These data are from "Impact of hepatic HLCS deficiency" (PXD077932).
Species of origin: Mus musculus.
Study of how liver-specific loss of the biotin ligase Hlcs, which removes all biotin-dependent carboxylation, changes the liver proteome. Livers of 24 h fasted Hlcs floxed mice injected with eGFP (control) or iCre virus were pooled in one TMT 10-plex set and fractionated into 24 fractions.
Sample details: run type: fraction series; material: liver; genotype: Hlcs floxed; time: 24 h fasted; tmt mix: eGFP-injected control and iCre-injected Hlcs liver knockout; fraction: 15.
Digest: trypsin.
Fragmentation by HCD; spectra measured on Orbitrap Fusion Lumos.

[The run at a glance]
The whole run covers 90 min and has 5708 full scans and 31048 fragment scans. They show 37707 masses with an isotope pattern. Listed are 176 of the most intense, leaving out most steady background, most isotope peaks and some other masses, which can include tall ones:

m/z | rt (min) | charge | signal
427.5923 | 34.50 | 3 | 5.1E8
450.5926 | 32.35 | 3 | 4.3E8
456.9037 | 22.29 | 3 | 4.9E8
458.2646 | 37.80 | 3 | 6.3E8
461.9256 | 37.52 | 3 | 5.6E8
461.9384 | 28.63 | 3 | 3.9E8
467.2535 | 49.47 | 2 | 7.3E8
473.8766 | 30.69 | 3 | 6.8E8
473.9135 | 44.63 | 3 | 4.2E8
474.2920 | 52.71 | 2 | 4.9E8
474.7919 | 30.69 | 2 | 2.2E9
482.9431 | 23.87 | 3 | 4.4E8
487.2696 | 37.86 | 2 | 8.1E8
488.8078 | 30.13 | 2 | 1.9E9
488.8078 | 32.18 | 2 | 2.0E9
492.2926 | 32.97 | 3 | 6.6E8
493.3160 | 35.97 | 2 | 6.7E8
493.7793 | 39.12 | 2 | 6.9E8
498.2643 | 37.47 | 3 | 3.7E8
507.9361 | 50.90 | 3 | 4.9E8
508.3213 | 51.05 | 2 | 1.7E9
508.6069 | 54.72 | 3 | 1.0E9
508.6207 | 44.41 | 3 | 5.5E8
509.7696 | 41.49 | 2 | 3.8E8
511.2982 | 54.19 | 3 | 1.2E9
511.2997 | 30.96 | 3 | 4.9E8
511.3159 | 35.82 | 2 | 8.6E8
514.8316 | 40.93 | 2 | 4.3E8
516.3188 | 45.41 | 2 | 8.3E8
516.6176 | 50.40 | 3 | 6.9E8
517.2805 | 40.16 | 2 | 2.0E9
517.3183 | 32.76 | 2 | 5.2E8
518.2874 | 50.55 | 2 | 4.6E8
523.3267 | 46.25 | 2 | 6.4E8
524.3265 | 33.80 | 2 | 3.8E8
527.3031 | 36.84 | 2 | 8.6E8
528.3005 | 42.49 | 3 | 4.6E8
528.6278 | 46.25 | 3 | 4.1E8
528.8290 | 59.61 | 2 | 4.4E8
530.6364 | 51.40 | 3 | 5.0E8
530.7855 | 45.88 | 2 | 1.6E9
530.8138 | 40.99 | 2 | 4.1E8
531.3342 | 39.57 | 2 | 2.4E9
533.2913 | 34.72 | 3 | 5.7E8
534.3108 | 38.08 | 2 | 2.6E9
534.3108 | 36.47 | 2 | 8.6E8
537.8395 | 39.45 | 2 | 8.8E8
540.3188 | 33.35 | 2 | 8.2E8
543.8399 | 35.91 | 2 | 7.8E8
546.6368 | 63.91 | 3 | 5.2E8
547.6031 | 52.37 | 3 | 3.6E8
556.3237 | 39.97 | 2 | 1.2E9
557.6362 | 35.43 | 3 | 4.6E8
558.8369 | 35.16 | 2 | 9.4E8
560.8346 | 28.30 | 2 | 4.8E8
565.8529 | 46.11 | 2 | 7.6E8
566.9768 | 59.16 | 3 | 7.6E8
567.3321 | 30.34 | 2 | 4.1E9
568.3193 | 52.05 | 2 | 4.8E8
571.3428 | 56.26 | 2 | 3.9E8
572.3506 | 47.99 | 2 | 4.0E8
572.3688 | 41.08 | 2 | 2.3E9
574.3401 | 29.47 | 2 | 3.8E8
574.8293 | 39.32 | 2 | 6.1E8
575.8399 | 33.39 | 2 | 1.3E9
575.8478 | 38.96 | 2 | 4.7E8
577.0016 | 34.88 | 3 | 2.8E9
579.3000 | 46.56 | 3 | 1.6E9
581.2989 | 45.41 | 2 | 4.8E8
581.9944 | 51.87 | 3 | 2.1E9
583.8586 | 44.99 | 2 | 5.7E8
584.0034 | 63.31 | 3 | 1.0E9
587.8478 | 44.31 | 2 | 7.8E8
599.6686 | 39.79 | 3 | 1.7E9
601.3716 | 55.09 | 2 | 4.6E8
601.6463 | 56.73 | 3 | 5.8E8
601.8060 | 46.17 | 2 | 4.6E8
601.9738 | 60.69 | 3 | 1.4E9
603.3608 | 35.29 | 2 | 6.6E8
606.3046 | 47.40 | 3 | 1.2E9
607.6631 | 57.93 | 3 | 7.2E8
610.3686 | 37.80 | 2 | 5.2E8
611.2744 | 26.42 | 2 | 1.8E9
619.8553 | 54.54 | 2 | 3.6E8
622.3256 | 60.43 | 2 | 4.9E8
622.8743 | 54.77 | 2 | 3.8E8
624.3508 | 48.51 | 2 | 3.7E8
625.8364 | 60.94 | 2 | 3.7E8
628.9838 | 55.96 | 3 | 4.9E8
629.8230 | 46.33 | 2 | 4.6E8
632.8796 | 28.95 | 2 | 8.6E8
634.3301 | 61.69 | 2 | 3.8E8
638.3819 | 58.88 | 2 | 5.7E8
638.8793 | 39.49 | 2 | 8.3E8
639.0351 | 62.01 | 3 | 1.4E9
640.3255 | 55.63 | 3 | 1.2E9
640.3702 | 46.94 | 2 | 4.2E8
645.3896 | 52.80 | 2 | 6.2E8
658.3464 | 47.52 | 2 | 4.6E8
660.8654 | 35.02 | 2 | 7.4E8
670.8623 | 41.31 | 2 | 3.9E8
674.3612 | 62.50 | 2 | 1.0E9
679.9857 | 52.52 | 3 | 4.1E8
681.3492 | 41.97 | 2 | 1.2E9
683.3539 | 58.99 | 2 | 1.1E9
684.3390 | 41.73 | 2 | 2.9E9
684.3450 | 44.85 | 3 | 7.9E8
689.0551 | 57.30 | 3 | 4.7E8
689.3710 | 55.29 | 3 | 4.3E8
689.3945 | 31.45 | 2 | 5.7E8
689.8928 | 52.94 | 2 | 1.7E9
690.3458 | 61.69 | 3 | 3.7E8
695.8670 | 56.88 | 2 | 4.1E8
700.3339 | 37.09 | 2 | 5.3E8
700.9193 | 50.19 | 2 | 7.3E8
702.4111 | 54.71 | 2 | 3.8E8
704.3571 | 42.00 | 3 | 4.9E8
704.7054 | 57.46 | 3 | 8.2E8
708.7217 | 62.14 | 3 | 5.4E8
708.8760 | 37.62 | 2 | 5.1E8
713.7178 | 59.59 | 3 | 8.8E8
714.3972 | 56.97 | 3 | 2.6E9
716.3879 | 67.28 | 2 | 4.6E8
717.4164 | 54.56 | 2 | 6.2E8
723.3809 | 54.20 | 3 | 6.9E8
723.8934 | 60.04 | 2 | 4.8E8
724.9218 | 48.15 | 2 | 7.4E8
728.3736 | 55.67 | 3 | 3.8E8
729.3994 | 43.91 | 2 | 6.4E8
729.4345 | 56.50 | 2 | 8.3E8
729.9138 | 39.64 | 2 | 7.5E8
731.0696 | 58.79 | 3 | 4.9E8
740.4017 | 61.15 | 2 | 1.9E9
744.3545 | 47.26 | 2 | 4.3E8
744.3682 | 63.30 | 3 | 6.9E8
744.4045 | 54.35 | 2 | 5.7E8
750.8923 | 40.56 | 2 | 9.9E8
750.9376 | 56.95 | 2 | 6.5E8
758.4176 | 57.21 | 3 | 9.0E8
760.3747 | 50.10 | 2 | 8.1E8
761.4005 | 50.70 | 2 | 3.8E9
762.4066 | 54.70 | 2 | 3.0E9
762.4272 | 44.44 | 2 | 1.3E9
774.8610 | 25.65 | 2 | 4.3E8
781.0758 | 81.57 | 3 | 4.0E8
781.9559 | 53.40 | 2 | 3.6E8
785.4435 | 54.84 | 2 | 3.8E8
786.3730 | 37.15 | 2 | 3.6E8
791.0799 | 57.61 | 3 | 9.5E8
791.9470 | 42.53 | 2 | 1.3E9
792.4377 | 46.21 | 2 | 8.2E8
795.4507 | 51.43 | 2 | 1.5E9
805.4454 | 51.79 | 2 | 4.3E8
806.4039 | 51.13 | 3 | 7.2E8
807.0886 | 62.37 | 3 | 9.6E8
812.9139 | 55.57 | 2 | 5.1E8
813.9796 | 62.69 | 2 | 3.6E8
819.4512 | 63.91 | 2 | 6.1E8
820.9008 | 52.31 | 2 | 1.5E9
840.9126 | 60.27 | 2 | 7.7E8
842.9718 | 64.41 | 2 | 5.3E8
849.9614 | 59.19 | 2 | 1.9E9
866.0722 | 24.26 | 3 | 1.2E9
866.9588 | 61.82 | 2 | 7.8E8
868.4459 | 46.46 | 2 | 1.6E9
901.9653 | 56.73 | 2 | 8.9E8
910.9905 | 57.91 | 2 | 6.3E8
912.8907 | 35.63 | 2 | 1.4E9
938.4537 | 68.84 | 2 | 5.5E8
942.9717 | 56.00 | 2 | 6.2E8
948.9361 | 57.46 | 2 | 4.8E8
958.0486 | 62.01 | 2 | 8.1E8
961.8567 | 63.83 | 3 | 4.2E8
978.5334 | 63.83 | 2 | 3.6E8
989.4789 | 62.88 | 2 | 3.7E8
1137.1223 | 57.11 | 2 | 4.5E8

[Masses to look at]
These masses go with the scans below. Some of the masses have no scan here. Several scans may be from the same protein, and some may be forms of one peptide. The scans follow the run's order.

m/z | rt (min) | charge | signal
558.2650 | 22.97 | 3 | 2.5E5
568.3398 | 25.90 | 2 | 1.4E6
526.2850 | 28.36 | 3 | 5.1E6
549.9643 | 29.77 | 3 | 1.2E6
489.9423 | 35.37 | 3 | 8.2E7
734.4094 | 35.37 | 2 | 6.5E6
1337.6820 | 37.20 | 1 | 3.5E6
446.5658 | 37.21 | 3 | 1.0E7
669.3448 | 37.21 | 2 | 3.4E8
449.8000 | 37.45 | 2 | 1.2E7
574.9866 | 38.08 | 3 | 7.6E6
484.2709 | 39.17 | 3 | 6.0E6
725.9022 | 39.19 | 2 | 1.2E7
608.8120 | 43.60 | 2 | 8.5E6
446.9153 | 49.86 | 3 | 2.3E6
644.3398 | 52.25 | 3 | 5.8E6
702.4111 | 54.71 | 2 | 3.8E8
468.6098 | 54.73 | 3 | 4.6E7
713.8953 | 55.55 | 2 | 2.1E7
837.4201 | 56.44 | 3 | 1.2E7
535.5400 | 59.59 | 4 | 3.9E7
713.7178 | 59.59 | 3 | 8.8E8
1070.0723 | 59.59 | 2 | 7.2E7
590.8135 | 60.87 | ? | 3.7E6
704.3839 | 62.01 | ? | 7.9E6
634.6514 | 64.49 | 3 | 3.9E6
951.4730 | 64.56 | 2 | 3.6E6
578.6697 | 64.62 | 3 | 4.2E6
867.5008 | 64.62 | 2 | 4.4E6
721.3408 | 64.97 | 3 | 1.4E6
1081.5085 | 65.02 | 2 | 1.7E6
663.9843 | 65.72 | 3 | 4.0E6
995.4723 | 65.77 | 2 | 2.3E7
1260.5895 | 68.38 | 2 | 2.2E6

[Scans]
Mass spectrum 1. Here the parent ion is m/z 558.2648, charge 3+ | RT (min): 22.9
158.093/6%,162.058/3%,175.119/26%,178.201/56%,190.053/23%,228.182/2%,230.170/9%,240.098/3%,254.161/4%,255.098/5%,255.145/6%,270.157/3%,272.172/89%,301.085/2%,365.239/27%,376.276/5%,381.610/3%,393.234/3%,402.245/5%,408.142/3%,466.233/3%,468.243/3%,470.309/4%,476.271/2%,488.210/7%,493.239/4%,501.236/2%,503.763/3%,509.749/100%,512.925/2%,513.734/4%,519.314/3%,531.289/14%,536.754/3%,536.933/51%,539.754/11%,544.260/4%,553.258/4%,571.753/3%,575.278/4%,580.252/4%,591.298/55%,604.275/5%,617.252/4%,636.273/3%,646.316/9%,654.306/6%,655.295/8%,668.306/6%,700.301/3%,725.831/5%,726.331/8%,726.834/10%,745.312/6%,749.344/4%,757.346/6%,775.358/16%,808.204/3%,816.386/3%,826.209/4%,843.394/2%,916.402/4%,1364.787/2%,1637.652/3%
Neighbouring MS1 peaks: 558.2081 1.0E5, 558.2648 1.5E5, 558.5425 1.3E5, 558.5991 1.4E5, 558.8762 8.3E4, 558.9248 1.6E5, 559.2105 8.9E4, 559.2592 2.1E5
Top candidate: (tmt)-YM(ox)DSREDEQVR 99%
From: Elongation factor-like GTPase 1 (Efl1, Q8C0D5)
Annotated peaks:
mz,ion
509.749,y8++
591.298,b3-CH4SO
536.933,precursor-CH4SO+++
365.239,a1
175.119,y1
775.358,y6
531.289,y4
646.316,y5
230.170,cleaved tag
655.295,b3
488.210,internal DSRE
757.346,y6-H2O
158.093,y1-NH3
402.245,y3
700.301,b9++
636.273,b8++
393.234,b1
571.753,b7++
466.233,y7++
476.271,b2-CH4SO
501.236,y8-NH3++

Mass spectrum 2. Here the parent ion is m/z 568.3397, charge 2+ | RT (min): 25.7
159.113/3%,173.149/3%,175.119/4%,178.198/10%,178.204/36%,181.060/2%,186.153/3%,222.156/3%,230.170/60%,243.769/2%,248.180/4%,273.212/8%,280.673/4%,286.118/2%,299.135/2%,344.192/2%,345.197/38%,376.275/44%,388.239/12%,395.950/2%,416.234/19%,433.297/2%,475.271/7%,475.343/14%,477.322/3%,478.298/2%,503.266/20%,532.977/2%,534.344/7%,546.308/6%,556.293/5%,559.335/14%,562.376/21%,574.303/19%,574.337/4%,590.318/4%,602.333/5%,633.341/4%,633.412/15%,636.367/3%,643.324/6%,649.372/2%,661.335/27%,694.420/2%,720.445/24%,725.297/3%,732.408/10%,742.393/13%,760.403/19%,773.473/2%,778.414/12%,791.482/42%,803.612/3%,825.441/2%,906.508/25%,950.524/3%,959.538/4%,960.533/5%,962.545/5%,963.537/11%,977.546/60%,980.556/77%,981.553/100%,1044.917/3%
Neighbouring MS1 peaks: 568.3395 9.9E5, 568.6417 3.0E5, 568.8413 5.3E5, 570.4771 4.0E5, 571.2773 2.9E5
Top candidate: (tmt)-DASASVK(tmt) 99%
From: Spliceosome-associated protein CWC27 homolog (Cwc27, Q3TKY6)
Annotated peaks:
mz,ion
230.170,cleaved tag
376.275,y1
791.482,y6
345.197,b1
661.335,b5
720.445,y5
562.376,y3
503.266,b3
574.303,b4
760.403,b6
416.234,b2
633.412,y4
559.335,precursor-H2O++
475.343,y2
742.393,b6-H2O
388.239,a2
732.408,a6
475.271,a3
643.324,b5-H2O
546.308,a4
556.293,b4-H2O
633.341,a5
773.473,y6-H2O

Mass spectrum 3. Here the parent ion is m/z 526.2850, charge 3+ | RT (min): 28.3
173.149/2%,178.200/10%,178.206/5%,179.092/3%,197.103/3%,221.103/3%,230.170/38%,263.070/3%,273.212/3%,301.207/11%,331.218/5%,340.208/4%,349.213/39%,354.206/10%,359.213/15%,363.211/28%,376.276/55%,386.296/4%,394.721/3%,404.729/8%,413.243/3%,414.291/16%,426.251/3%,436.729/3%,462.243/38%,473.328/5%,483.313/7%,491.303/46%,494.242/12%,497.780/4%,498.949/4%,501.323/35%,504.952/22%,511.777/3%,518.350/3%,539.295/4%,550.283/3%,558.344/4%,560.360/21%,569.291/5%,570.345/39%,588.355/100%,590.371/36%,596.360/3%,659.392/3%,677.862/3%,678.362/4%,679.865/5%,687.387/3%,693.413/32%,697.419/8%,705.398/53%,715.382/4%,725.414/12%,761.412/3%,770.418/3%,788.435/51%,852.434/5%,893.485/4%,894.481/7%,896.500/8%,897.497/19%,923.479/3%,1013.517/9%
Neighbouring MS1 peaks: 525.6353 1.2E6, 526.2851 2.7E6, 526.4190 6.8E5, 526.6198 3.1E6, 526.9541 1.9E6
Top candidate: (tmt)-AISSHM(ox)DVDK(tmt) 99%
From: Aldehyde dehydrogenase 1A1 (Aldh1a1, P24549)
Annotated peaks:
mz,ion
588.355,b4
376.276,y1
705.398,y4
788.435,y5-CH4SO
491.303,y2
570.345,b4-H2O
230.170,cleaved tag
590.371,y3
501.323,b3
363.211,b5++
504.952,precursor-CH4SO+++
560.360,a4
414.291,b2
725.414,b5
494.242,b7++
301.207,b1
354.206,b5-H2O++
697.419,a5
483.313,b3-H2O
852.434,y5
473.328,a3
386.296,a2
273.212,a1
923.479,b7-CH4SO
436.729,b6++
687.387,y4-H2O
263.070,internal M(ox)D

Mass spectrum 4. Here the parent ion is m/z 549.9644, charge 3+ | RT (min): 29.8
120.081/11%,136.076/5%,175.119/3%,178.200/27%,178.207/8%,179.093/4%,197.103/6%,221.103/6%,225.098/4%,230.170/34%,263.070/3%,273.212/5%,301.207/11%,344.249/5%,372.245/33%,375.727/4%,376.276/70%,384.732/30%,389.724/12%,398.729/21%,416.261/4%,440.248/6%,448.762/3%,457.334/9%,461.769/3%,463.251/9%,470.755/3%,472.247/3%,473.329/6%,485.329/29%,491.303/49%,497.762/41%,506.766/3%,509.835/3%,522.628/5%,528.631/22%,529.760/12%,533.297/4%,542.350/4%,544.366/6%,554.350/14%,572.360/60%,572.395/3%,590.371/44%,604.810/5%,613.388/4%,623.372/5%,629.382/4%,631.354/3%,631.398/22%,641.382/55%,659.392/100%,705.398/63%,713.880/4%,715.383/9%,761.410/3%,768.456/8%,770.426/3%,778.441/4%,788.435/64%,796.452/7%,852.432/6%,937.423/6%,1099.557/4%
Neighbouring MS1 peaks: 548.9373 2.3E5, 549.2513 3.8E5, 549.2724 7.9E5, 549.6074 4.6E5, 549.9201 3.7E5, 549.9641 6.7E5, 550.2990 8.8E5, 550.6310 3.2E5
Against scan 3, the neutral mass is about 71.04 Da heavier. Shared peaks include scan 3's b1, y1, y2, y3, y4 and y5. Moved by the same mass, divided by the ion's charge: scan 3's b2 to 485.329 (b3 here), b3 to 572.360 (b4 here), b4 to 659.392 (b5 here), b5 to 796.452 (b6 here), b5++ to 398.729 (b6++ here).
Top candidate: (tmt)-AAISSHM(ox)DVDK(tmt) 99%
From: Aldehyde dehydrogenase 1A1 (Aldh1a1, P24549)
Annotated peaks:
mz,ion
659.392,b5
376.276,y1
788.435,y5-CH4SO
705.398,y4
572.360,b4
641.382,b5-H2O
491.303,y2
590.371,y3
230.170,cleaved tag
372.245,b2
485.329,b3
528.631,precursor-CH4SO+++
631.398,a5
398.729,b6++
554.350,b4-H2O
529.760,b8++
389.724,b6-H2O++
301.207,b1
457.334,a3
768.456,a6
796.452,b6
852.432,y5
544.366,a4
197.103,internal SH-CO
344.249,a2
273.212,a1
225.098,internal SH
778.441,b6-H2O
1099.557,y8-CH4SO
472.247,b7++
263.070,internal M(ox)D

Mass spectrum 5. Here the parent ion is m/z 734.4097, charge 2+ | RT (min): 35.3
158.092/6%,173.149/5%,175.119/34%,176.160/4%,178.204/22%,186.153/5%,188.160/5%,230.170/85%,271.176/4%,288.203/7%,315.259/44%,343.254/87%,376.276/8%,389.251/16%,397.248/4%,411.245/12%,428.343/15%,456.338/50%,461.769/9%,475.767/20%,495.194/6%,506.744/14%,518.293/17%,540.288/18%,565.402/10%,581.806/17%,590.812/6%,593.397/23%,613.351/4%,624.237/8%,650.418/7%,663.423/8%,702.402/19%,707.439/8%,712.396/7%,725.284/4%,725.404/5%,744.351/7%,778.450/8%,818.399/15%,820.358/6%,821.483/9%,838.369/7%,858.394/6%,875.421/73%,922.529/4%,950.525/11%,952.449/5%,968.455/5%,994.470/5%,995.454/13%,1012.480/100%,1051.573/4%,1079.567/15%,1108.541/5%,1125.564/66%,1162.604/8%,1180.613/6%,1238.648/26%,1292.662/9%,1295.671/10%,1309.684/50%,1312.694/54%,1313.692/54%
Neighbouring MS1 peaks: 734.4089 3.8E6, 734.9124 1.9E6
Top candidate: (tmt)-LIHGGNEETLR 99%
From: Carnitine O-palmitoyltransferase 2, mitochondrial (Cpt2, P52825)
Annotated peaks:
mz,ion
1012.480,y9
343.254,b1
230.170,cleaved tag
875.421,y8
1125.564,y10
456.338,b2
315.259,a1
175.119,y1
593.397,b3
475.767,b7++
540.288,b8++
518.293,y4
581.806,b9-H2O++
389.251,y3
818.399,y7
428.343,a2
1079.567,b8
506.744,y9++
995.454,y9-NH3
411.245,b6++
950.525,b7
565.402,a3
821.483,b6
1162.604,b9-H2O
707.439,b5
288.203,y2
744.351,y6-NH3
650.418,b4
858.394,y8-NH3
590.812,b9++
158.092,y1-NH3
1180.613,b9
725.404,precursor-H2O++
1108.541,y10-NH3
994.470,y9-H2O
271.176,y2-NH3
1051.573,a8
922.529,a7

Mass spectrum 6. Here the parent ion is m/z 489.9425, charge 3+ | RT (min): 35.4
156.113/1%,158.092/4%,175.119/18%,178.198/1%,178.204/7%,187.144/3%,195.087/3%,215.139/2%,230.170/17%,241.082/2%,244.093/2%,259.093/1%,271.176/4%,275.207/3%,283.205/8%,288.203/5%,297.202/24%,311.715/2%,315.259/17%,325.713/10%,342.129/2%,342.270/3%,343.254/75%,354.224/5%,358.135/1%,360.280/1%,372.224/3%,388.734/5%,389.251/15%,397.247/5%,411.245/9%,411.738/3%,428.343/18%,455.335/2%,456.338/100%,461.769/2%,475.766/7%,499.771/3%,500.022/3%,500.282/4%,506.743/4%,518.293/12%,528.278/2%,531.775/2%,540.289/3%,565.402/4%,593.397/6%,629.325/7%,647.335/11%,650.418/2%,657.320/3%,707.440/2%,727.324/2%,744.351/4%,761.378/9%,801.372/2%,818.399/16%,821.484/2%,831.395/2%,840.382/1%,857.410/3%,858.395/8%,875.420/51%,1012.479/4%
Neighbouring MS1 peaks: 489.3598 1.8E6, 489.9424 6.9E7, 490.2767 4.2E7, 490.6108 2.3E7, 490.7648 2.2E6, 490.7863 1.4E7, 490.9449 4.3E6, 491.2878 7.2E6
The same neutral mass as scan 5, at another charge and at about the same time. Shared peaks include that scan's y1, y2, y3, y4, y7, y8, y9 and y9++.
Top candidate: (tmt)-LIHGGNEETLR 99%
From: Carnitine O-palmitoyltransferase 2, mitochondrial (Cpt2, P52825)
Annotated peaks:
mz,ion
456.338,b2
343.254,b1
875.420,y8
297.202,b3++
175.119,y1
428.343,a2
315.259,a1
230.170,cleaved tag
818.399,y7
389.251,y3
518.293,y4
647.335,y5
325.713,b4++
761.378,y6
411.245,b6++
858.395,y8-NH3
629.325,y5-H2O
475.766,b7++
593.397,b3
354.224,b5++
288.203,y2
158.092,y1-NH3
271.176,y2-NH3
500.282,y4-H2O
1012.479,y9
506.743,y9++
744.351,y6-NH3
565.402,a3
857.410,y8-H2O
187.144,internal TL-CO
372.224,y3-NH3
195.087,internal HG
540.289,b8++
801.372,y7-NH3
215.139,internal TL
244.093,internal NE
650.418,b4
821.484,b6
531.775,b8-NH3++
707.440,b5
241.082,internal EE-H2O
358.135,internal GGNE
259.093,internal EE

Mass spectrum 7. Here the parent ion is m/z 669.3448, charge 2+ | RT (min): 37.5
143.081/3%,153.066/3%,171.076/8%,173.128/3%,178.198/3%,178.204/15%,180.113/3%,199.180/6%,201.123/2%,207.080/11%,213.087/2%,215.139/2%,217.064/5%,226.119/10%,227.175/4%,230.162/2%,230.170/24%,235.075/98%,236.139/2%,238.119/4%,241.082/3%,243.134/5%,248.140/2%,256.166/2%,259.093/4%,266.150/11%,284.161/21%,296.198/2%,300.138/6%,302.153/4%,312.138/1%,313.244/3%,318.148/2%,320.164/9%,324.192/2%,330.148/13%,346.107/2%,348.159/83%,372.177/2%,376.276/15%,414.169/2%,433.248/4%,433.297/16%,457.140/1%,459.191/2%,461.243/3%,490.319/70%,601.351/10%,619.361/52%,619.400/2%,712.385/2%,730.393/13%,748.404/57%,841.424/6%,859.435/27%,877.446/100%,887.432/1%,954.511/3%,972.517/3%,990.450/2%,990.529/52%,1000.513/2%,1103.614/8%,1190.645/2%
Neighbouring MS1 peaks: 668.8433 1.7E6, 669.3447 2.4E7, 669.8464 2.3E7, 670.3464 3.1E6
Top candidate: M(ox)SLIEEEGGK(tmt) 99%
From: Glycogen phosphorylase, liver form (Pygl, Q9ET01)
Annotated peaks:
mz,ion
877.446,y6
235.075,b2
348.159,b3
490.319,y3
748.404,y5
619.361,y4
990.529,y7
859.435,y6-H2O
230.170,cleaved tag
284.161,b3-CH4SO
433.297,y2
376.276,y1
330.148,b3-H2O
730.393,y5-H2O
207.080,a2
601.351,y4-H2O
320.164,a3
171.076,b2-CH4SO
1103.614,y8
199.180,internal LI-CO
217.064,b2-H2O
243.134,internal IE
433.248,a4
227.175,internal LI
259.093,internal EE
241.082,internal EE-H2O
972.517,y7-H2O
461.243,b4
173.128,internal SL-CO
1190.645,y9
372.177,internal IEE
201.123,internal SL
215.139,internal IE-CO

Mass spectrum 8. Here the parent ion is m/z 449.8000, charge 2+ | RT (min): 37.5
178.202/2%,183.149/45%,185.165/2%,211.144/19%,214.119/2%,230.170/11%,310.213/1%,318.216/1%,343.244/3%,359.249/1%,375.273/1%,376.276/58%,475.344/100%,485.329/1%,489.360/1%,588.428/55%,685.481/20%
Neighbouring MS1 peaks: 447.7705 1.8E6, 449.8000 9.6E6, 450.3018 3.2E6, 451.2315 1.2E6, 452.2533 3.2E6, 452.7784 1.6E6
Top candidate: GGVPLVK(tmt) 95%
From: Eukaryotic translation initiation factor 3 subunit C (Eif3c, Q8R1B4)
Annotated peaks:
mz,ion
475.344,y2
376.276,y1
588.428,y3
183.149,internal PL-CO
685.481,y4
211.144,internal PL
230.170,cleaved tag
343.244,y4++
214.119,b3
310.213,internal VPL
359.249,y1-NH3

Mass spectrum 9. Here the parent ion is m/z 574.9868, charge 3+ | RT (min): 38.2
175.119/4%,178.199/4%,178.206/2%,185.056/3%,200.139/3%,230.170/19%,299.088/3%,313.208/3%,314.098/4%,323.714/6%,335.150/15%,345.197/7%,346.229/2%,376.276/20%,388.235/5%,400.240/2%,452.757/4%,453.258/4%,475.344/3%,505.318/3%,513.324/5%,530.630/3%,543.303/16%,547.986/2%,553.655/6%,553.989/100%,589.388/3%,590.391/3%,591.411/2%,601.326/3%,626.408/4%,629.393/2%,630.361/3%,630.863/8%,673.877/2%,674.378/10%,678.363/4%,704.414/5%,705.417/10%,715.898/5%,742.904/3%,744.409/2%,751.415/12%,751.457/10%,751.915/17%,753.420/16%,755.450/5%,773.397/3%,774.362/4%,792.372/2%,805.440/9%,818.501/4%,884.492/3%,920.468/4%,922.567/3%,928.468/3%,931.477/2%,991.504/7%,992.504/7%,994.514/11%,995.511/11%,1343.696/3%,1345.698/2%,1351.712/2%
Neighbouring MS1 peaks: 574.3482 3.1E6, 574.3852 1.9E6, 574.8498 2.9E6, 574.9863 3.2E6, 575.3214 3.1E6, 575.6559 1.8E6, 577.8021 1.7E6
Top candidate: (tmt)-M(ox)SLIEEEGGK(tmt)R 90%
From: Glycogen phosphorylase, liver form (Pygl, Q9ET01)
Annotated peaks:
mz,ion
230.170,cleaved tag
323.714,y4++
553.655,precursor-CH4SO+++
755.450,b5-CH4SO
513.324,b3-CH4SO
388.235,y5++
453.258,y6++ isotope
175.119,y1
626.408,b4-CH4SO
452.757,y6++
884.492,b6-CH4SO
630.361,y9++
673.877,y10++
629.393,y4-NH3
400.240,b2-CH4SO

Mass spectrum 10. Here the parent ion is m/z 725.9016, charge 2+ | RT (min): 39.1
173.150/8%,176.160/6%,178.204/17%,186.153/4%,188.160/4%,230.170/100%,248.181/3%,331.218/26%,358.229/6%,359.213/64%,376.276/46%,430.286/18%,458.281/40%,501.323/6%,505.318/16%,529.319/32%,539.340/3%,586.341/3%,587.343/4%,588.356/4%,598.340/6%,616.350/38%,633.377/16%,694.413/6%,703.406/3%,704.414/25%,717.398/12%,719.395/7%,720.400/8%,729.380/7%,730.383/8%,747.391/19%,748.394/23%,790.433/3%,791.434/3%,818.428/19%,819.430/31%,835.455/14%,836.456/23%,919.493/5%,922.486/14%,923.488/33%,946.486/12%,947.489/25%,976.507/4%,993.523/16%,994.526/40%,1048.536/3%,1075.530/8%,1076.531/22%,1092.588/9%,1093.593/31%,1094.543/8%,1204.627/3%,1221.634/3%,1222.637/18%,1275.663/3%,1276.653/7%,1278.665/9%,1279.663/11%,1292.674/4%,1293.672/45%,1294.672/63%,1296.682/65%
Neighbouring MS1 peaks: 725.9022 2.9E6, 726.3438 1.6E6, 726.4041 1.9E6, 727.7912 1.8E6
Top candidate: (tmt)-EVASMAQEK(tmt) 99%
From: 2-oxoisovalerate dehydrogenase subunit beta, mitochondrial (Bckdhb, Q6P3A8)
Annotated peaks:
mz,ion
230.170,cleaved tag
359.213,b1
376.276,y1
458.281,b2
616.350,b4
529.319,b3
331.218,a1
704.414,y4
747.391,b5
818.428,b6
430.286,a2
505.318,y2
633.377,y3
993.523,y7
835.455,y5
922.486,y6
946.486,b7
1092.588,y8
1075.530,b8
729.380,b5-H2O
719.395,a5
598.340,b4-H2O
501.323,a3
588.356,a4
790.433,a6

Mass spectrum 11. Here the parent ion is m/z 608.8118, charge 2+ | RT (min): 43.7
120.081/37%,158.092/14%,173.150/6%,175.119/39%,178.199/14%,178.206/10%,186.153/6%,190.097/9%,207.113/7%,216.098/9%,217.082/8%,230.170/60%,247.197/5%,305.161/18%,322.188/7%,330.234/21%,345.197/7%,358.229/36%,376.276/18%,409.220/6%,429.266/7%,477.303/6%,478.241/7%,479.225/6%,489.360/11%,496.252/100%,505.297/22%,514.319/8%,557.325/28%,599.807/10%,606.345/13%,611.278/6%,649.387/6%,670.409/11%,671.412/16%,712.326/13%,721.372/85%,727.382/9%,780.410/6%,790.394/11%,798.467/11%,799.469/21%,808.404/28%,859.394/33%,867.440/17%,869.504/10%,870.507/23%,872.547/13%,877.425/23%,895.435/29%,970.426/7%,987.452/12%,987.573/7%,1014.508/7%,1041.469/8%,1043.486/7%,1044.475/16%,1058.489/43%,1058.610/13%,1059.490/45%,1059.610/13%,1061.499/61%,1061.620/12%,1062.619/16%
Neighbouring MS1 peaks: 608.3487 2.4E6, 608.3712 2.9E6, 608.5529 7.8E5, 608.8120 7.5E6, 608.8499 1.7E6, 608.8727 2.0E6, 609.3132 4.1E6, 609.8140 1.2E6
Top candidate: (tmt)-QFTDSSFR 99%
From: Ceruloplasmin (Cp, Q61147)
Annotated peaks:
mz,ion
496.252,y4
721.372,b4
230.170,cleaved tag
175.119,y1
120.081,F immonium
358.229,b1
859.394,y7
895.435,b6
808.404,b5
877.425,b6-H2O
505.297,b2
330.234,a1
305.161,y2-NH3
867.440,a6
158.092,y1-NH3
606.345,b3
712.326,y6
790.394,b5-H2O
599.807,precursor-H2O++
217.082,internal TD
478.241,y4-H2O
322.188,y2
409.220,y3
477.303,a2
611.278,y5
780.410,a5
479.225,y4-NH3

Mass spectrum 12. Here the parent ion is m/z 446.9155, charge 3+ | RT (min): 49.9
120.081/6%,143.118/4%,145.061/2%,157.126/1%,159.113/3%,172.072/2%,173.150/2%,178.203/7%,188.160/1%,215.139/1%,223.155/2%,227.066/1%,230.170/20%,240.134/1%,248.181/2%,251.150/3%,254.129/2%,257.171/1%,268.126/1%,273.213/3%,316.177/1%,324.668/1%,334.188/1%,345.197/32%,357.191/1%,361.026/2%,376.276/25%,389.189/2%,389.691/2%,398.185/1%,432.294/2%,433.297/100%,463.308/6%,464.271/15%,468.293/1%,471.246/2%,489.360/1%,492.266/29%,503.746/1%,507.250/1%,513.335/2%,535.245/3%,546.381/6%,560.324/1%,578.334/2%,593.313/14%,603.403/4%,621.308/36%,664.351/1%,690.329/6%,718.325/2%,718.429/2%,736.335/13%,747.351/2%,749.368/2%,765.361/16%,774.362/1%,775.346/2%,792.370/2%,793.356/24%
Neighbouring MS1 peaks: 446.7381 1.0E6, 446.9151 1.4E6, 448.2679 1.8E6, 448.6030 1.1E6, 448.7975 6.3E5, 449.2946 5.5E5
Top candidate: (tmt)-DFEDGIGK(tmt) 99%
From: Carnitine O-palmitoyltransferase 2, mitochondrial (Cpt2, P52825) (or a close relative)
Annotated peaks:
mz,ion
433.297,y2
621.308,b3
345.197,b1
492.266,b2
376.276,y1
793.356,b5
230.170,cleaved tag
765.361,a5
464.271,a2
593.313,a3
736.335,b4
546.381,y3
120.081,F immonium
603.403,y4
718.325,b4-H2O
775.346,b5-H2O
718.429,y5

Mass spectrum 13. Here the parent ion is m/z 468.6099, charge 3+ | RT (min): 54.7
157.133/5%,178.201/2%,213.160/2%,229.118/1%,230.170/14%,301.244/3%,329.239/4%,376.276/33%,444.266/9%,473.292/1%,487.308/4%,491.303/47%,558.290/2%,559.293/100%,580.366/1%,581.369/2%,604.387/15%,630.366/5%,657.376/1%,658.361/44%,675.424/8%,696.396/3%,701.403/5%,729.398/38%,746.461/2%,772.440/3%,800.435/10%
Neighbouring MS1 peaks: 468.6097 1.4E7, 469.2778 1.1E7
Top candidate: (tmt)-VDDVAALDK(tmt) 99%
From: Glycogen phosphorylase, liver form (Pygl, Q9ET01)
Annotated peaks:
mz,ion
559.293,b3
491.303,y2
658.361,b4
729.398,b5
376.276,y1
604.387,y3
230.170,cleaved tag
800.435,b6
444.266,b2
675.424,y4
630.366,a4
701.403,a5
329.239,b1
772.440,a6
301.244,a1
746.461,y5
473.292,y2-H2O
229.118,internal LD

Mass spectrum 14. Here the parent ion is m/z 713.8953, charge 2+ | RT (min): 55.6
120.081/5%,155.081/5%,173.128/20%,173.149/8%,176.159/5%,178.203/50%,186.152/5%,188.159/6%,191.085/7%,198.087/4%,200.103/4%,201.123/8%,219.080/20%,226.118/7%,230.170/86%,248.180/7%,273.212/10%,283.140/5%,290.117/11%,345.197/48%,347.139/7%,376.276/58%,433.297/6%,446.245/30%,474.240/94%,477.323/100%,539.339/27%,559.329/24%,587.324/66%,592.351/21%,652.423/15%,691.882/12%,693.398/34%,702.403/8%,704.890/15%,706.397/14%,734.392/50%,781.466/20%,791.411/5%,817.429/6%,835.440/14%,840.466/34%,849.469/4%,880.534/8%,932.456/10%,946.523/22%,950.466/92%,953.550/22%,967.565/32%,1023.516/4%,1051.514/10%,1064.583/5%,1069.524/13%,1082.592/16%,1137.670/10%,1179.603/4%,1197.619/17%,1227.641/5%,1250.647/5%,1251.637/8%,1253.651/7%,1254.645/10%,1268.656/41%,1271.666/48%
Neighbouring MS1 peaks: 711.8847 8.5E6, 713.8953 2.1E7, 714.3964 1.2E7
Top candidate: (tmt)-DELFTDTK(tmt) 99%
From: Carnitine O-palmitoyltransferase 2, mitochondrial (Cpt2, P52825)
Annotated peaks:
mz,ion
477.323,y2
474.240,b2
950.466,b6
230.170,cleaved tag
587.324,b3
376.276,y1
734.392,b4
345.197,b1
693.398,y4
840.466,y5
446.245,a2
559.329,a3
953.550,y6
592.351,y3
1082.592,y7
704.890,precursor-H2O++
835.440,b5
706.397,a4
932.456,b6-H2O
1051.514,b7
817.429,b5-H2O
1064.583,y7-H2O
120.081,F immonium
1023.516,a7

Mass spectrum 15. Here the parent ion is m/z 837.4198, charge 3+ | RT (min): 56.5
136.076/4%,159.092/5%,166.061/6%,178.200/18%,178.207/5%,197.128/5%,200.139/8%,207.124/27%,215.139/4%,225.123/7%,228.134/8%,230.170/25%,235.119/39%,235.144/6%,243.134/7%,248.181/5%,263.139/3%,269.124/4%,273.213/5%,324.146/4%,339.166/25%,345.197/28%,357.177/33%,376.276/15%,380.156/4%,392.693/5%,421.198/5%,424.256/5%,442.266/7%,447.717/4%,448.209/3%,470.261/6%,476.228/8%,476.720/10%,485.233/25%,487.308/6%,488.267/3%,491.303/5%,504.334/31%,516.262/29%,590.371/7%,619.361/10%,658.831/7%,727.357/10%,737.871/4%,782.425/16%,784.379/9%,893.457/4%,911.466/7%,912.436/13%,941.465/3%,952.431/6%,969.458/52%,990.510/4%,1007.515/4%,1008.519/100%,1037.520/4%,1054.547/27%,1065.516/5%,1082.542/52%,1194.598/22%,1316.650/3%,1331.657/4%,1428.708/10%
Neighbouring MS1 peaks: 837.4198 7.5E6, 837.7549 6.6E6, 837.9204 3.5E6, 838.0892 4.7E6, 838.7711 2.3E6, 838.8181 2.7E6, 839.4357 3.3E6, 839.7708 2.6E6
Top candidate: (tmt)-NGNPNGEGLPHWPEYDQK(tmt) 99%
From: Liver carboxylesterase 1 (Ces1, Q8VCC2)
Annotated peaks:
mz,ion
1008.519,y6
969.458,b8
1082.542,b9
235.119,internal PH
357.177,internal GEGL
504.334,y2
1054.547,a9
207.124,internal PH-CO
230.170,cleaved tag
1194.598,y7
782.425,y4
376.276,y1
912.436,b7
1428.708,y9
619.361,y3
911.466,y5
658.831,b11++
952.431,b8-NH3
487.308,y2-NH3
1065.516,b9-NH3
159.092,W immonium
421.198,internal PHW
269.124,internal GNP
136.076,Y immonium
1331.657,y8
324.146,internal HW
990.510,y6-H2O
893.457,y5-H2O
1316.650,b11
941.465,a8

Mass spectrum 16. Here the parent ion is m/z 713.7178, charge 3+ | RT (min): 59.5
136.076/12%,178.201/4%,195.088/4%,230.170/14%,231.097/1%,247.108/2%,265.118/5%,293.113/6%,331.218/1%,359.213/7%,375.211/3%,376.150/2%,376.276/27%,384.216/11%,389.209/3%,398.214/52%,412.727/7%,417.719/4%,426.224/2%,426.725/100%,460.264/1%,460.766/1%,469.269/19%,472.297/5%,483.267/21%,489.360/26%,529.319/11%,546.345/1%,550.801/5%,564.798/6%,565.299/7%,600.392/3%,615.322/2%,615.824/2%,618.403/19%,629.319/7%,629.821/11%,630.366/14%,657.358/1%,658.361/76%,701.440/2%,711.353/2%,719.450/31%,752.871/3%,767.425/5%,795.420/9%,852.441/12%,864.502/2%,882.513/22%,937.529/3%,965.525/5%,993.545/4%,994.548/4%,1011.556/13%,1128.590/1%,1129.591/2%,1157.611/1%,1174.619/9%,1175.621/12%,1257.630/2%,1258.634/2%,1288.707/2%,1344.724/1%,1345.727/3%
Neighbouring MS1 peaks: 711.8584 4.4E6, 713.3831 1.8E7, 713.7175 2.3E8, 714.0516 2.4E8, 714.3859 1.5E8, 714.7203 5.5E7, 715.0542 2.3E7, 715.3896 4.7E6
Top candidate: (tmt)-ELGEHGLYEYTELK(tmt) 99%
From: Aldehyde dehydrogenase 1A1 (Aldh1a1, P24549) (or a close relative)
Annotated peaks:
mz,ion
426.725,b6++
658.361,b4
398.214,b5++
719.450,y4
376.276,y1
489.360,y2
882.513,y5
483.267,b7++
618.403,y3
230.170,cleaved tag
630.366,a4
1011.556,y6
852.441,b6
1175.621,y7 isotope
136.076,Y immonium
629.821,b9++ isotope
529.319,b3
795.420,b5
1174.619,y7
629.319,b9++
565.299,b8++ isotope
359.213,b1
564.798,b8++
293.113,internal YE
767.425,a5
965.525,b7
472.297,b2
265.118,internal YT
417.719,b6-H2O++
994.548,y6-H2O isotope
993.545,y6-H2O
195.088,internal HG
389.209,b5-H2O++
600.392,y3-H2O
937.529,a7
864.502,y5-H2O
701.440,y4-H2O
1258.634,b9 isotope
247.108,internal YT-H2O
1257.630,b9
231.097,internal TE
331.218,a1
1128.590,b8
1344.724,y9

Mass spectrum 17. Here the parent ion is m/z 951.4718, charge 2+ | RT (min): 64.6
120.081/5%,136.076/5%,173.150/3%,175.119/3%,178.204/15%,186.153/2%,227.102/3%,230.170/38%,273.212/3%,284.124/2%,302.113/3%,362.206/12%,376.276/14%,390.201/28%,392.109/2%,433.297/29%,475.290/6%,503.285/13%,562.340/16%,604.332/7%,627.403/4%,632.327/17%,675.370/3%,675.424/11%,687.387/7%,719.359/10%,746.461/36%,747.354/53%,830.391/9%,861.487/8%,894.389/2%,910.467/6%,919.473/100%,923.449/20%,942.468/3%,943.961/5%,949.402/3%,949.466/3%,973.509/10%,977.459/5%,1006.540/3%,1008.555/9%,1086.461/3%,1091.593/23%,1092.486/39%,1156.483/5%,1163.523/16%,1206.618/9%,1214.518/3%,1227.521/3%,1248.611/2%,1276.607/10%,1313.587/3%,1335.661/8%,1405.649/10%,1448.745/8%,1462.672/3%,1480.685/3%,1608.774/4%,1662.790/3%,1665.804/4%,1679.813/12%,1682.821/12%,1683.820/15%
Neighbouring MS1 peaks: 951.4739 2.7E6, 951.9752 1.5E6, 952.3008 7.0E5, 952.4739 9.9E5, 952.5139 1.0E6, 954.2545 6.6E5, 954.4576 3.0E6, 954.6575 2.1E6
Top candidate: (tmt)-C(cam)LEDM(ox)FDALEGK(tmt) 99%
From: Carnitine O-palmitoyltransferase 2, mitochondrial (Cpt2, P52825)
Annotated peaks:
mz,ion
919.473,precursor-CH4SO++
747.354,b4
1092.486,b7-CH4SO
230.170,cleaved tag
746.461,y5
433.297,y2
390.201,b1
1091.593,y8-CH4SO
632.327,b3
562.340,y3
1163.523,b8-CH4SO
376.276,y1
503.285,b2
362.206,a1
675.424,y4
719.359,a4
1405.649,b10-CH4SO
1276.607,b9-CH4SO
1008.555,y7
830.391,b5-CH4SO
1206.618,y9-CH4SO
1448.745,y11-CH4SO
861.487,y6
1335.661,y10-CH4SO
604.332,a3
475.290,a2
977.459,b6-CH4SO
120.081,F immonium
1156.483,b7
1227.521,b8
1462.672,b11-CH4SO
942.468,precursor-H2O++
894.389,b5
392.109,internal EDM(ox)

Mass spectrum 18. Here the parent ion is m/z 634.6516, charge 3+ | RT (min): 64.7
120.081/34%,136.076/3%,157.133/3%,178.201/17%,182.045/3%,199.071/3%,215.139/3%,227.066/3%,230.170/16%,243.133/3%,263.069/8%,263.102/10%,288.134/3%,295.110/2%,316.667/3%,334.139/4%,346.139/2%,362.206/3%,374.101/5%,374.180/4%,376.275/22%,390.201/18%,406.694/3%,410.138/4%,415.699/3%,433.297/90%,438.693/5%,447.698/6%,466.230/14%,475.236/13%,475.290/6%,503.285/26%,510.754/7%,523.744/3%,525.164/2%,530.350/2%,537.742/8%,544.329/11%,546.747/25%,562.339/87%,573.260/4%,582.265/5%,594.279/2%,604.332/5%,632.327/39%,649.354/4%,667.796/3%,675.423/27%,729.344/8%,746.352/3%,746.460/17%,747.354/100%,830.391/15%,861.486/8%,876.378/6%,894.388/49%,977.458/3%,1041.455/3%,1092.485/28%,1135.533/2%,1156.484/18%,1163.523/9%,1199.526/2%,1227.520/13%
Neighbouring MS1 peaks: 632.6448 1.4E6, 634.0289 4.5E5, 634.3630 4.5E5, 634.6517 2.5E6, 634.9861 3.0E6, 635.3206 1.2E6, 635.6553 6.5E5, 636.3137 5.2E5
Same neutral mass as scan 17, at another charge and at about the same time. Shared peaks include that scan's b7, b8, y1, y2, y3, y4, y5 and y6.
Top candidate: (tmt)-C(cam)LEDM(ox)FDALEGK(tmt) 99%
From: Carnitine O-palmitoyltransferase 2, mitochondrial (Cpt2, P52825)
Annotated peaks:
mz,ion
747.354,b4
433.297,y2
562.339,y3
894.388,b5
632.327,b3
120.081,F immonium
1092.485,b7-CH4SO
675.423,y4
503.285,b2
376.275,y1
1156.484,b7
390.201,b1
746.460,y5
230.170,cleaved tag
830.391,b5-CH4SO
1227.520,b8
544.329,y3-H2O
263.102,internal FD
1163.523,b8-CH4SO
263.069,internal DM(ox)
729.344,b4-H2O
861.486,y6
475.290,a2
876.378,b5-H2O
604.332,a3
410.138,internal DM(ox)F
334.139,internal FDA
243.133,internal LE
1041.455,b6
215.139,internal LE-CO
977.458,b6-CH4SO
362.206,a1
1199.526,a8
525.164,internal DM(ox)FD
295.110,internal M(ox)F

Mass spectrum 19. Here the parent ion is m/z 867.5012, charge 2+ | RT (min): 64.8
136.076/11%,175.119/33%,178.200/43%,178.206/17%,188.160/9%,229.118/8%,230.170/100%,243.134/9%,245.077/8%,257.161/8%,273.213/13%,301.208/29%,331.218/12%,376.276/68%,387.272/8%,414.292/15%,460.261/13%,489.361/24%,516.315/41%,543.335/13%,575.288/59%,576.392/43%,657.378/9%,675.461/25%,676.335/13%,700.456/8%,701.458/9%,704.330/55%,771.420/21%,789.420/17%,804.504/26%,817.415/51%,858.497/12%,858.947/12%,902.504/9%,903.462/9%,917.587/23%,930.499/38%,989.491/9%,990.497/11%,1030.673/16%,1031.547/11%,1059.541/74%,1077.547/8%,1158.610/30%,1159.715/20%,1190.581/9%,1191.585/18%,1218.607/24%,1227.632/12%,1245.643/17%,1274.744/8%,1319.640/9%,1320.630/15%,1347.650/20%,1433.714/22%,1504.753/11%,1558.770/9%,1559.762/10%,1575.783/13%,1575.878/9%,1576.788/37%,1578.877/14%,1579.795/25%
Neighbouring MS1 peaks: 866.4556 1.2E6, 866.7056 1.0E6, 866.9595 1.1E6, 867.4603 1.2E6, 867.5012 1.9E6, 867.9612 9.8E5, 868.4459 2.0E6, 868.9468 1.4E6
Top candidate: (tmt)-TEDELLEVSLK(tmt) 99%
From: Liver carboxylesterase 1 (Ces1, Q8VCC2)
Annotated peaks:
mz,ion
230.170,cleaved tag
1059.541,b7
376.276,y1
575.288,b3
704.330,b4
817.415,b5
576.392,y3
930.499,b6
1158.610,b8
804.504,y5
675.461,y4
489.361,y2
917.587,y6
1159.715,y8
1245.643,b9
789.420,a5
1030.673,y7
460.261,b2
676.335,a4
331.218,b1
1227.632,b9-H2O
858.497,precursor-H2O++
1031.547,a7
902.504,a6
243.134,internal EL
245.077,internal ED
1274.744,y9
229.118,internal EV

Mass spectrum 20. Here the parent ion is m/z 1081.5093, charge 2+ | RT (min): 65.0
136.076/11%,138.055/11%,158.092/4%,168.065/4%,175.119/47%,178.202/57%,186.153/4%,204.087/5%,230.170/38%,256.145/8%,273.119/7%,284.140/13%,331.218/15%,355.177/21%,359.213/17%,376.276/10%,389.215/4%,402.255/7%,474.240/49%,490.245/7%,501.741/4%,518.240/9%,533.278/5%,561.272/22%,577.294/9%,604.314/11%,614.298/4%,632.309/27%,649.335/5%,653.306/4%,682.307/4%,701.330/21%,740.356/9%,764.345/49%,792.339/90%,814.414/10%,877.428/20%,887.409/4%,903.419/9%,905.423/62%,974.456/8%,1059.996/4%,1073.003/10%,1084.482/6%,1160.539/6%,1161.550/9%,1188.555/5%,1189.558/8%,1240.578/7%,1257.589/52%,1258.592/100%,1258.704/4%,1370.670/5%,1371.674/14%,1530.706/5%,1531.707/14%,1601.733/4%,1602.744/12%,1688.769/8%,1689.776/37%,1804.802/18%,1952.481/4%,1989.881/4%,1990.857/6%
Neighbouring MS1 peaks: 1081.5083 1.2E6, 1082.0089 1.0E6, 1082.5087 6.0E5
Top candidate: (tmt)-EDSAC(cam)IPWAYYSTVDR 99%
From: Ceruloplasmin (Cp, Q61147)
Annotated peaks:
mz,ion
792.339,b5
905.423,b6
1257.589,y10
764.345,a5
474.240,b2
175.119,y1
230.170,cleaved tag
632.309,b4
561.272,b3
355.177,internal PWA
877.428,a6
359.213,b1
331.218,a1
284.140,internal PW
604.314,a4
136.076,Y immonium
518.240,internal PWAY
740.356,y6
577.294,y5
903.419,y7
974.456,y8
1688.769,y14
256.145,internal PW-CO
273.119,y2-NH3
1160.539,y9
1188.555,b8
1370.670,y11
533.278,a3
1530.706,y12
1601.733,y13
158.092,y1-NH3
887.409,b6-H2O
389.215,y3
614.298,b4-H2O

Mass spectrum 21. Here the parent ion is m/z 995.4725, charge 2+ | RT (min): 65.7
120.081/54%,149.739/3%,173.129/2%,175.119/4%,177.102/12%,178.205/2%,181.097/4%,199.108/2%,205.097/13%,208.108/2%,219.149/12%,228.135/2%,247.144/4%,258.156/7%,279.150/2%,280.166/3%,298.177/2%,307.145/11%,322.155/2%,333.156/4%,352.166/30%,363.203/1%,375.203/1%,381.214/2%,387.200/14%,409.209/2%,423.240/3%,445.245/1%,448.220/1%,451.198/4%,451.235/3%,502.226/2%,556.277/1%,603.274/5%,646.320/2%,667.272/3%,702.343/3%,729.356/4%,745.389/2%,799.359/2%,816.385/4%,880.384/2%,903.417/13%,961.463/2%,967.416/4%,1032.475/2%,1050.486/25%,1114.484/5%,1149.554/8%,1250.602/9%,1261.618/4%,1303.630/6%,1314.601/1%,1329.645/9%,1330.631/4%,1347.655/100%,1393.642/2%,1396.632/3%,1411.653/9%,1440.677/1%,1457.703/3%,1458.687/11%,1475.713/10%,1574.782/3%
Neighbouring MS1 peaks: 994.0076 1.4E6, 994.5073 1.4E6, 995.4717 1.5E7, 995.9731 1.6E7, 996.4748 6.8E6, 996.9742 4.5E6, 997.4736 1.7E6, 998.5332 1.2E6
Top candidate: GFFVQPTVFSNVTDEM(ox)R 99%
From: Aldehyde dehydrogenase 1A1 (Aldh1a1, P24549) (or a close relative)
Annotated peaks:
mz,ion
1347.655,y12-CH4SO
120.081,F immonium
352.166,b3
1050.486,y9-CH4SO
387.200,y3-CH4SO
205.097,b2
903.417,y8-CH4SO
177.102,a2
1475.713,y13-CH4SO
1411.653,y12
1250.602,y11-CH4SO
1149.554,y10-CH4SO
258.156,y2-CH4SO
603.274,y5-CH4SO
1114.484,y9
816.385,y7-CH4SO
967.416,y8
175.119,y1
451.198,y3
451.235,b4
702.343,y6-CH4SO
280.166,internal PTV-H2O
423.240,a4
1574.782,y14-CH4SO
667.272,y5
502.226,y4-CH4SO
1393.642,y12-H2O
298.177,internal PTV
322.155,y2
646.320,internal PTVFSN
880.384,y7
1314.601,y11
375.203,internal FVQ
448.220,internal VFSN
445.245,internal PTVF

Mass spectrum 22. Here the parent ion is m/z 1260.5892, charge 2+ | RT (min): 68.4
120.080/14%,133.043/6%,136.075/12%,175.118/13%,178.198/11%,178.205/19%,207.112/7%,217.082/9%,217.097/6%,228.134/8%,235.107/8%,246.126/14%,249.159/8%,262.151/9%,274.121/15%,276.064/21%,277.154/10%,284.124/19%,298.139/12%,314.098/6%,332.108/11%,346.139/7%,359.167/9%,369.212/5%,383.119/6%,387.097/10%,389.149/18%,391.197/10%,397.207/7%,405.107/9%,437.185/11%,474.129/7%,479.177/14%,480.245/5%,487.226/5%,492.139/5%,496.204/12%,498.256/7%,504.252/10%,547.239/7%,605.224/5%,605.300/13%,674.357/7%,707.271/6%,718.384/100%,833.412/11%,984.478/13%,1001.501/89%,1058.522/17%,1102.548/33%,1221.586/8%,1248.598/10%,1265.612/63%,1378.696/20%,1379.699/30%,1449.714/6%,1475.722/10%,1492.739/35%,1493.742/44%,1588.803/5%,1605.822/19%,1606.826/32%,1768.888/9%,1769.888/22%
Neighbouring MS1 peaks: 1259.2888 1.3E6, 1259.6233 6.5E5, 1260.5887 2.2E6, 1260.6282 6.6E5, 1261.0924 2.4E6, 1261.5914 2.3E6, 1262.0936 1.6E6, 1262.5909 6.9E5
Top candidate: FSEDC(cam)LYLNIYTPADLTQNSR 99%
From: Liver carboxylesterase 1 (Ces1, Q8VCC2)
Annotated peaks:
mz,ion
718.384,y6
1001.501,y9
1265.612,y11
1493.742,y13 isotope
1492.739,y13
1102.548,y10
1606.826,y14 isotope
1379.699,y12 isotope
276.064,internal DC(cam)
1378.696,y12
284.124,internal PAD
1605.822,y14
389.149,internal DC(cam)L
274.121,internal C(cam)L
246.126,internal C(cam)L-CO
479.177,b4
120.080,F immonium
175.118,y1
984.478,y9-NH3
605.300,y5
136.075,Y immonium
332.108,internal SED
437.185,internal C(cam)LY
833.412,y7
1475.722,y13-NH3
387.097,internal EDC(cam)-H2O
391.197,internal YLN
277.154,internal LY
504.252,y4
262.151,y2
217.082,internal SE
1768.888,y15
405.107,internal EDC(cam)
359.167,y3-NH3
249.159,internal LY-CO
228.134,internal LN
235.107,b2
498.256,internal PADLT
397.207,internal PADL
346.139,b3-H2O
207.112,a2
314.098,internal SED-H2O
217.097,b2-H2O
133.043,C(cam) immonium
492.139,internal SEDC(cam)
487.226,y4-NH3
1588.803,y14-NH3

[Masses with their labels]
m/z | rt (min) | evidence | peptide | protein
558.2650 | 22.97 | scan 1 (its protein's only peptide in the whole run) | (tmt)-YM(ox)DSREDEQVR | Efl1 (rests on one peptide)
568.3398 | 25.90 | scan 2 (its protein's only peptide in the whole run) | (tmt)-DASASVK(tmt) | Cwc27 (rests on one peptide)
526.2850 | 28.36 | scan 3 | (tmt)-AISSHM(ox)DVDK(tmt) | Aldh1a1
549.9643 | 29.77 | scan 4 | (tmt)-AAISSHM(ox)DVDK(tmt) | Aldh1a1
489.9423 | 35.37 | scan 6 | (tmt)-LIHGGNEETLR | Cpt2
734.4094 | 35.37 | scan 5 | (tmt)-LIHGGNEETLR | Cpt2
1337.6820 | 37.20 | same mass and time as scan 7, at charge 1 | M(ox)SLIEEEGGK(tmt) | Pygl
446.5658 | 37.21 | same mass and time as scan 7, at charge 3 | M(ox)SLIEEEGGK(tmt) | Pygl
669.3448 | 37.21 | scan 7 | M(ox)SLIEEEGGK(tmt) | Pygl
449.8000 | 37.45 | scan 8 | GGVPLVK(tmt) | Eif3c
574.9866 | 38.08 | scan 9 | (tmt)-M(ox)SLIEEEGGK(tmt)R | Pygl
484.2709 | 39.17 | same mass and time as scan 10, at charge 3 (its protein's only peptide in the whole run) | (tmt)-EVASMAQEK(tmt) | Bckdhb (rests on one peptide)
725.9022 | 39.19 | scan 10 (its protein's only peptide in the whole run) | (tmt)-EVASMAQEK(tmt) | Bckdhb (rests on one peptide)
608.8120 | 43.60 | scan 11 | (tmt)-QFTDSSFR | Cp
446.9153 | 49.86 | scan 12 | (tmt)-DFEDGIGK(tmt) | Cpt2 (or a close relative)
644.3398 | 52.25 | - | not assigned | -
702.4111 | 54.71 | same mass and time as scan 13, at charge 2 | (tmt)-VDDVAALDK(tmt) | Pygl
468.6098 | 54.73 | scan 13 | (tmt)-VDDVAALDK(tmt) | Pygl
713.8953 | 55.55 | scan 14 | (tmt)-DELFTDTK(tmt) | Cpt2
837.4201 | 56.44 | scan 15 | (tmt)-NGNPNGEGLPHWPEYDQK(tmt) | Ces1
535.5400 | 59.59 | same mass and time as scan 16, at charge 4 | (tmt)-ELGEHGLYEYTELK(tmt) | Aldh1a1 (or a close relative)
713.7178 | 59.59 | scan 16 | (tmt)-ELGEHGLYEYTELK(tmt) | Aldh1a1 (or a close relative)
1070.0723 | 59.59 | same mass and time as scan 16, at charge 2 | (tmt)-ELGEHGLYEYTELK(tmt) | Aldh1a1 (or a close relative)
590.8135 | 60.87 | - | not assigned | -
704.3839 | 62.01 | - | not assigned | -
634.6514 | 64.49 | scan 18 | (tmt)-C(cam)LEDM(ox)FDALEGK(tmt) | Cpt2
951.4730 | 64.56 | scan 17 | (tmt)-C(cam)LEDM(ox)FDALEGK(tmt) | Cpt2
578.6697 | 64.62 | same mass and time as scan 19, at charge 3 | (tmt)-TEDELLEVSLK(tmt) | Ces1
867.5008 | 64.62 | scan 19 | (tmt)-TEDELLEVSLK(tmt) | Ces1
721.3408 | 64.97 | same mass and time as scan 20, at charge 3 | (tmt)-EDSAC(cam)IPWAYYSTVDR | Cp
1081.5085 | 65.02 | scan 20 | (tmt)-EDSAC(cam)IPWAYYSTVDR | Cp
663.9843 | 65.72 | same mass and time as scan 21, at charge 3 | GFFVQPTVFSNVTDEM(ox)R | Aldh1a1 (or a close relative)
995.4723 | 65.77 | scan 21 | GFFVQPTVFSNVTDEM(ox)R | Aldh1a1 (or a close relative)
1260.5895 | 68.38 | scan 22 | FSEDC(cam)LYLNIYTPADLTQNSR | Ces1

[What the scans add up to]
- Scans 3, 4, 16 and 21: 4 peptides of Aldehyde dehydrogenase 1A1 (Aldh1a1, P24549). These scans cover residues 231-241, 379-395 and 477-490 of its 501 residues. 2 of the peptides could also come from a close relative.
- Scans 5, 6, 12, 14, 17 and 18: 4 peptides of Carnitine O-palmitoyltransferase 2, mitochondrial (Cpt2, P52825). These scans cover residues 86-93, 232-239, 306-316 and 643-654 of its 658 residues. 1 of the peptides could also come from a close relative.
- Scans 7, 9 and 13: 3 peptides of Glycogen phosphorylase, liver form (Pygl, Q9ET01). These scans cover residues 429-439 and 716-724 of its 850 residues.
- Scans 11 and 20: 2 peptides of Ceruloplasmin (Cp, Q61147). These scans cover residues 781-788 and 865-880 of its 1061 residues.
- Scans 15, 19 and 22: 3 peptides of Liver carboxylesterase 1 (Ces1, Q8VCC2). These scans cover residues 112-132, 289-299 and 504-521 of its 565 residues.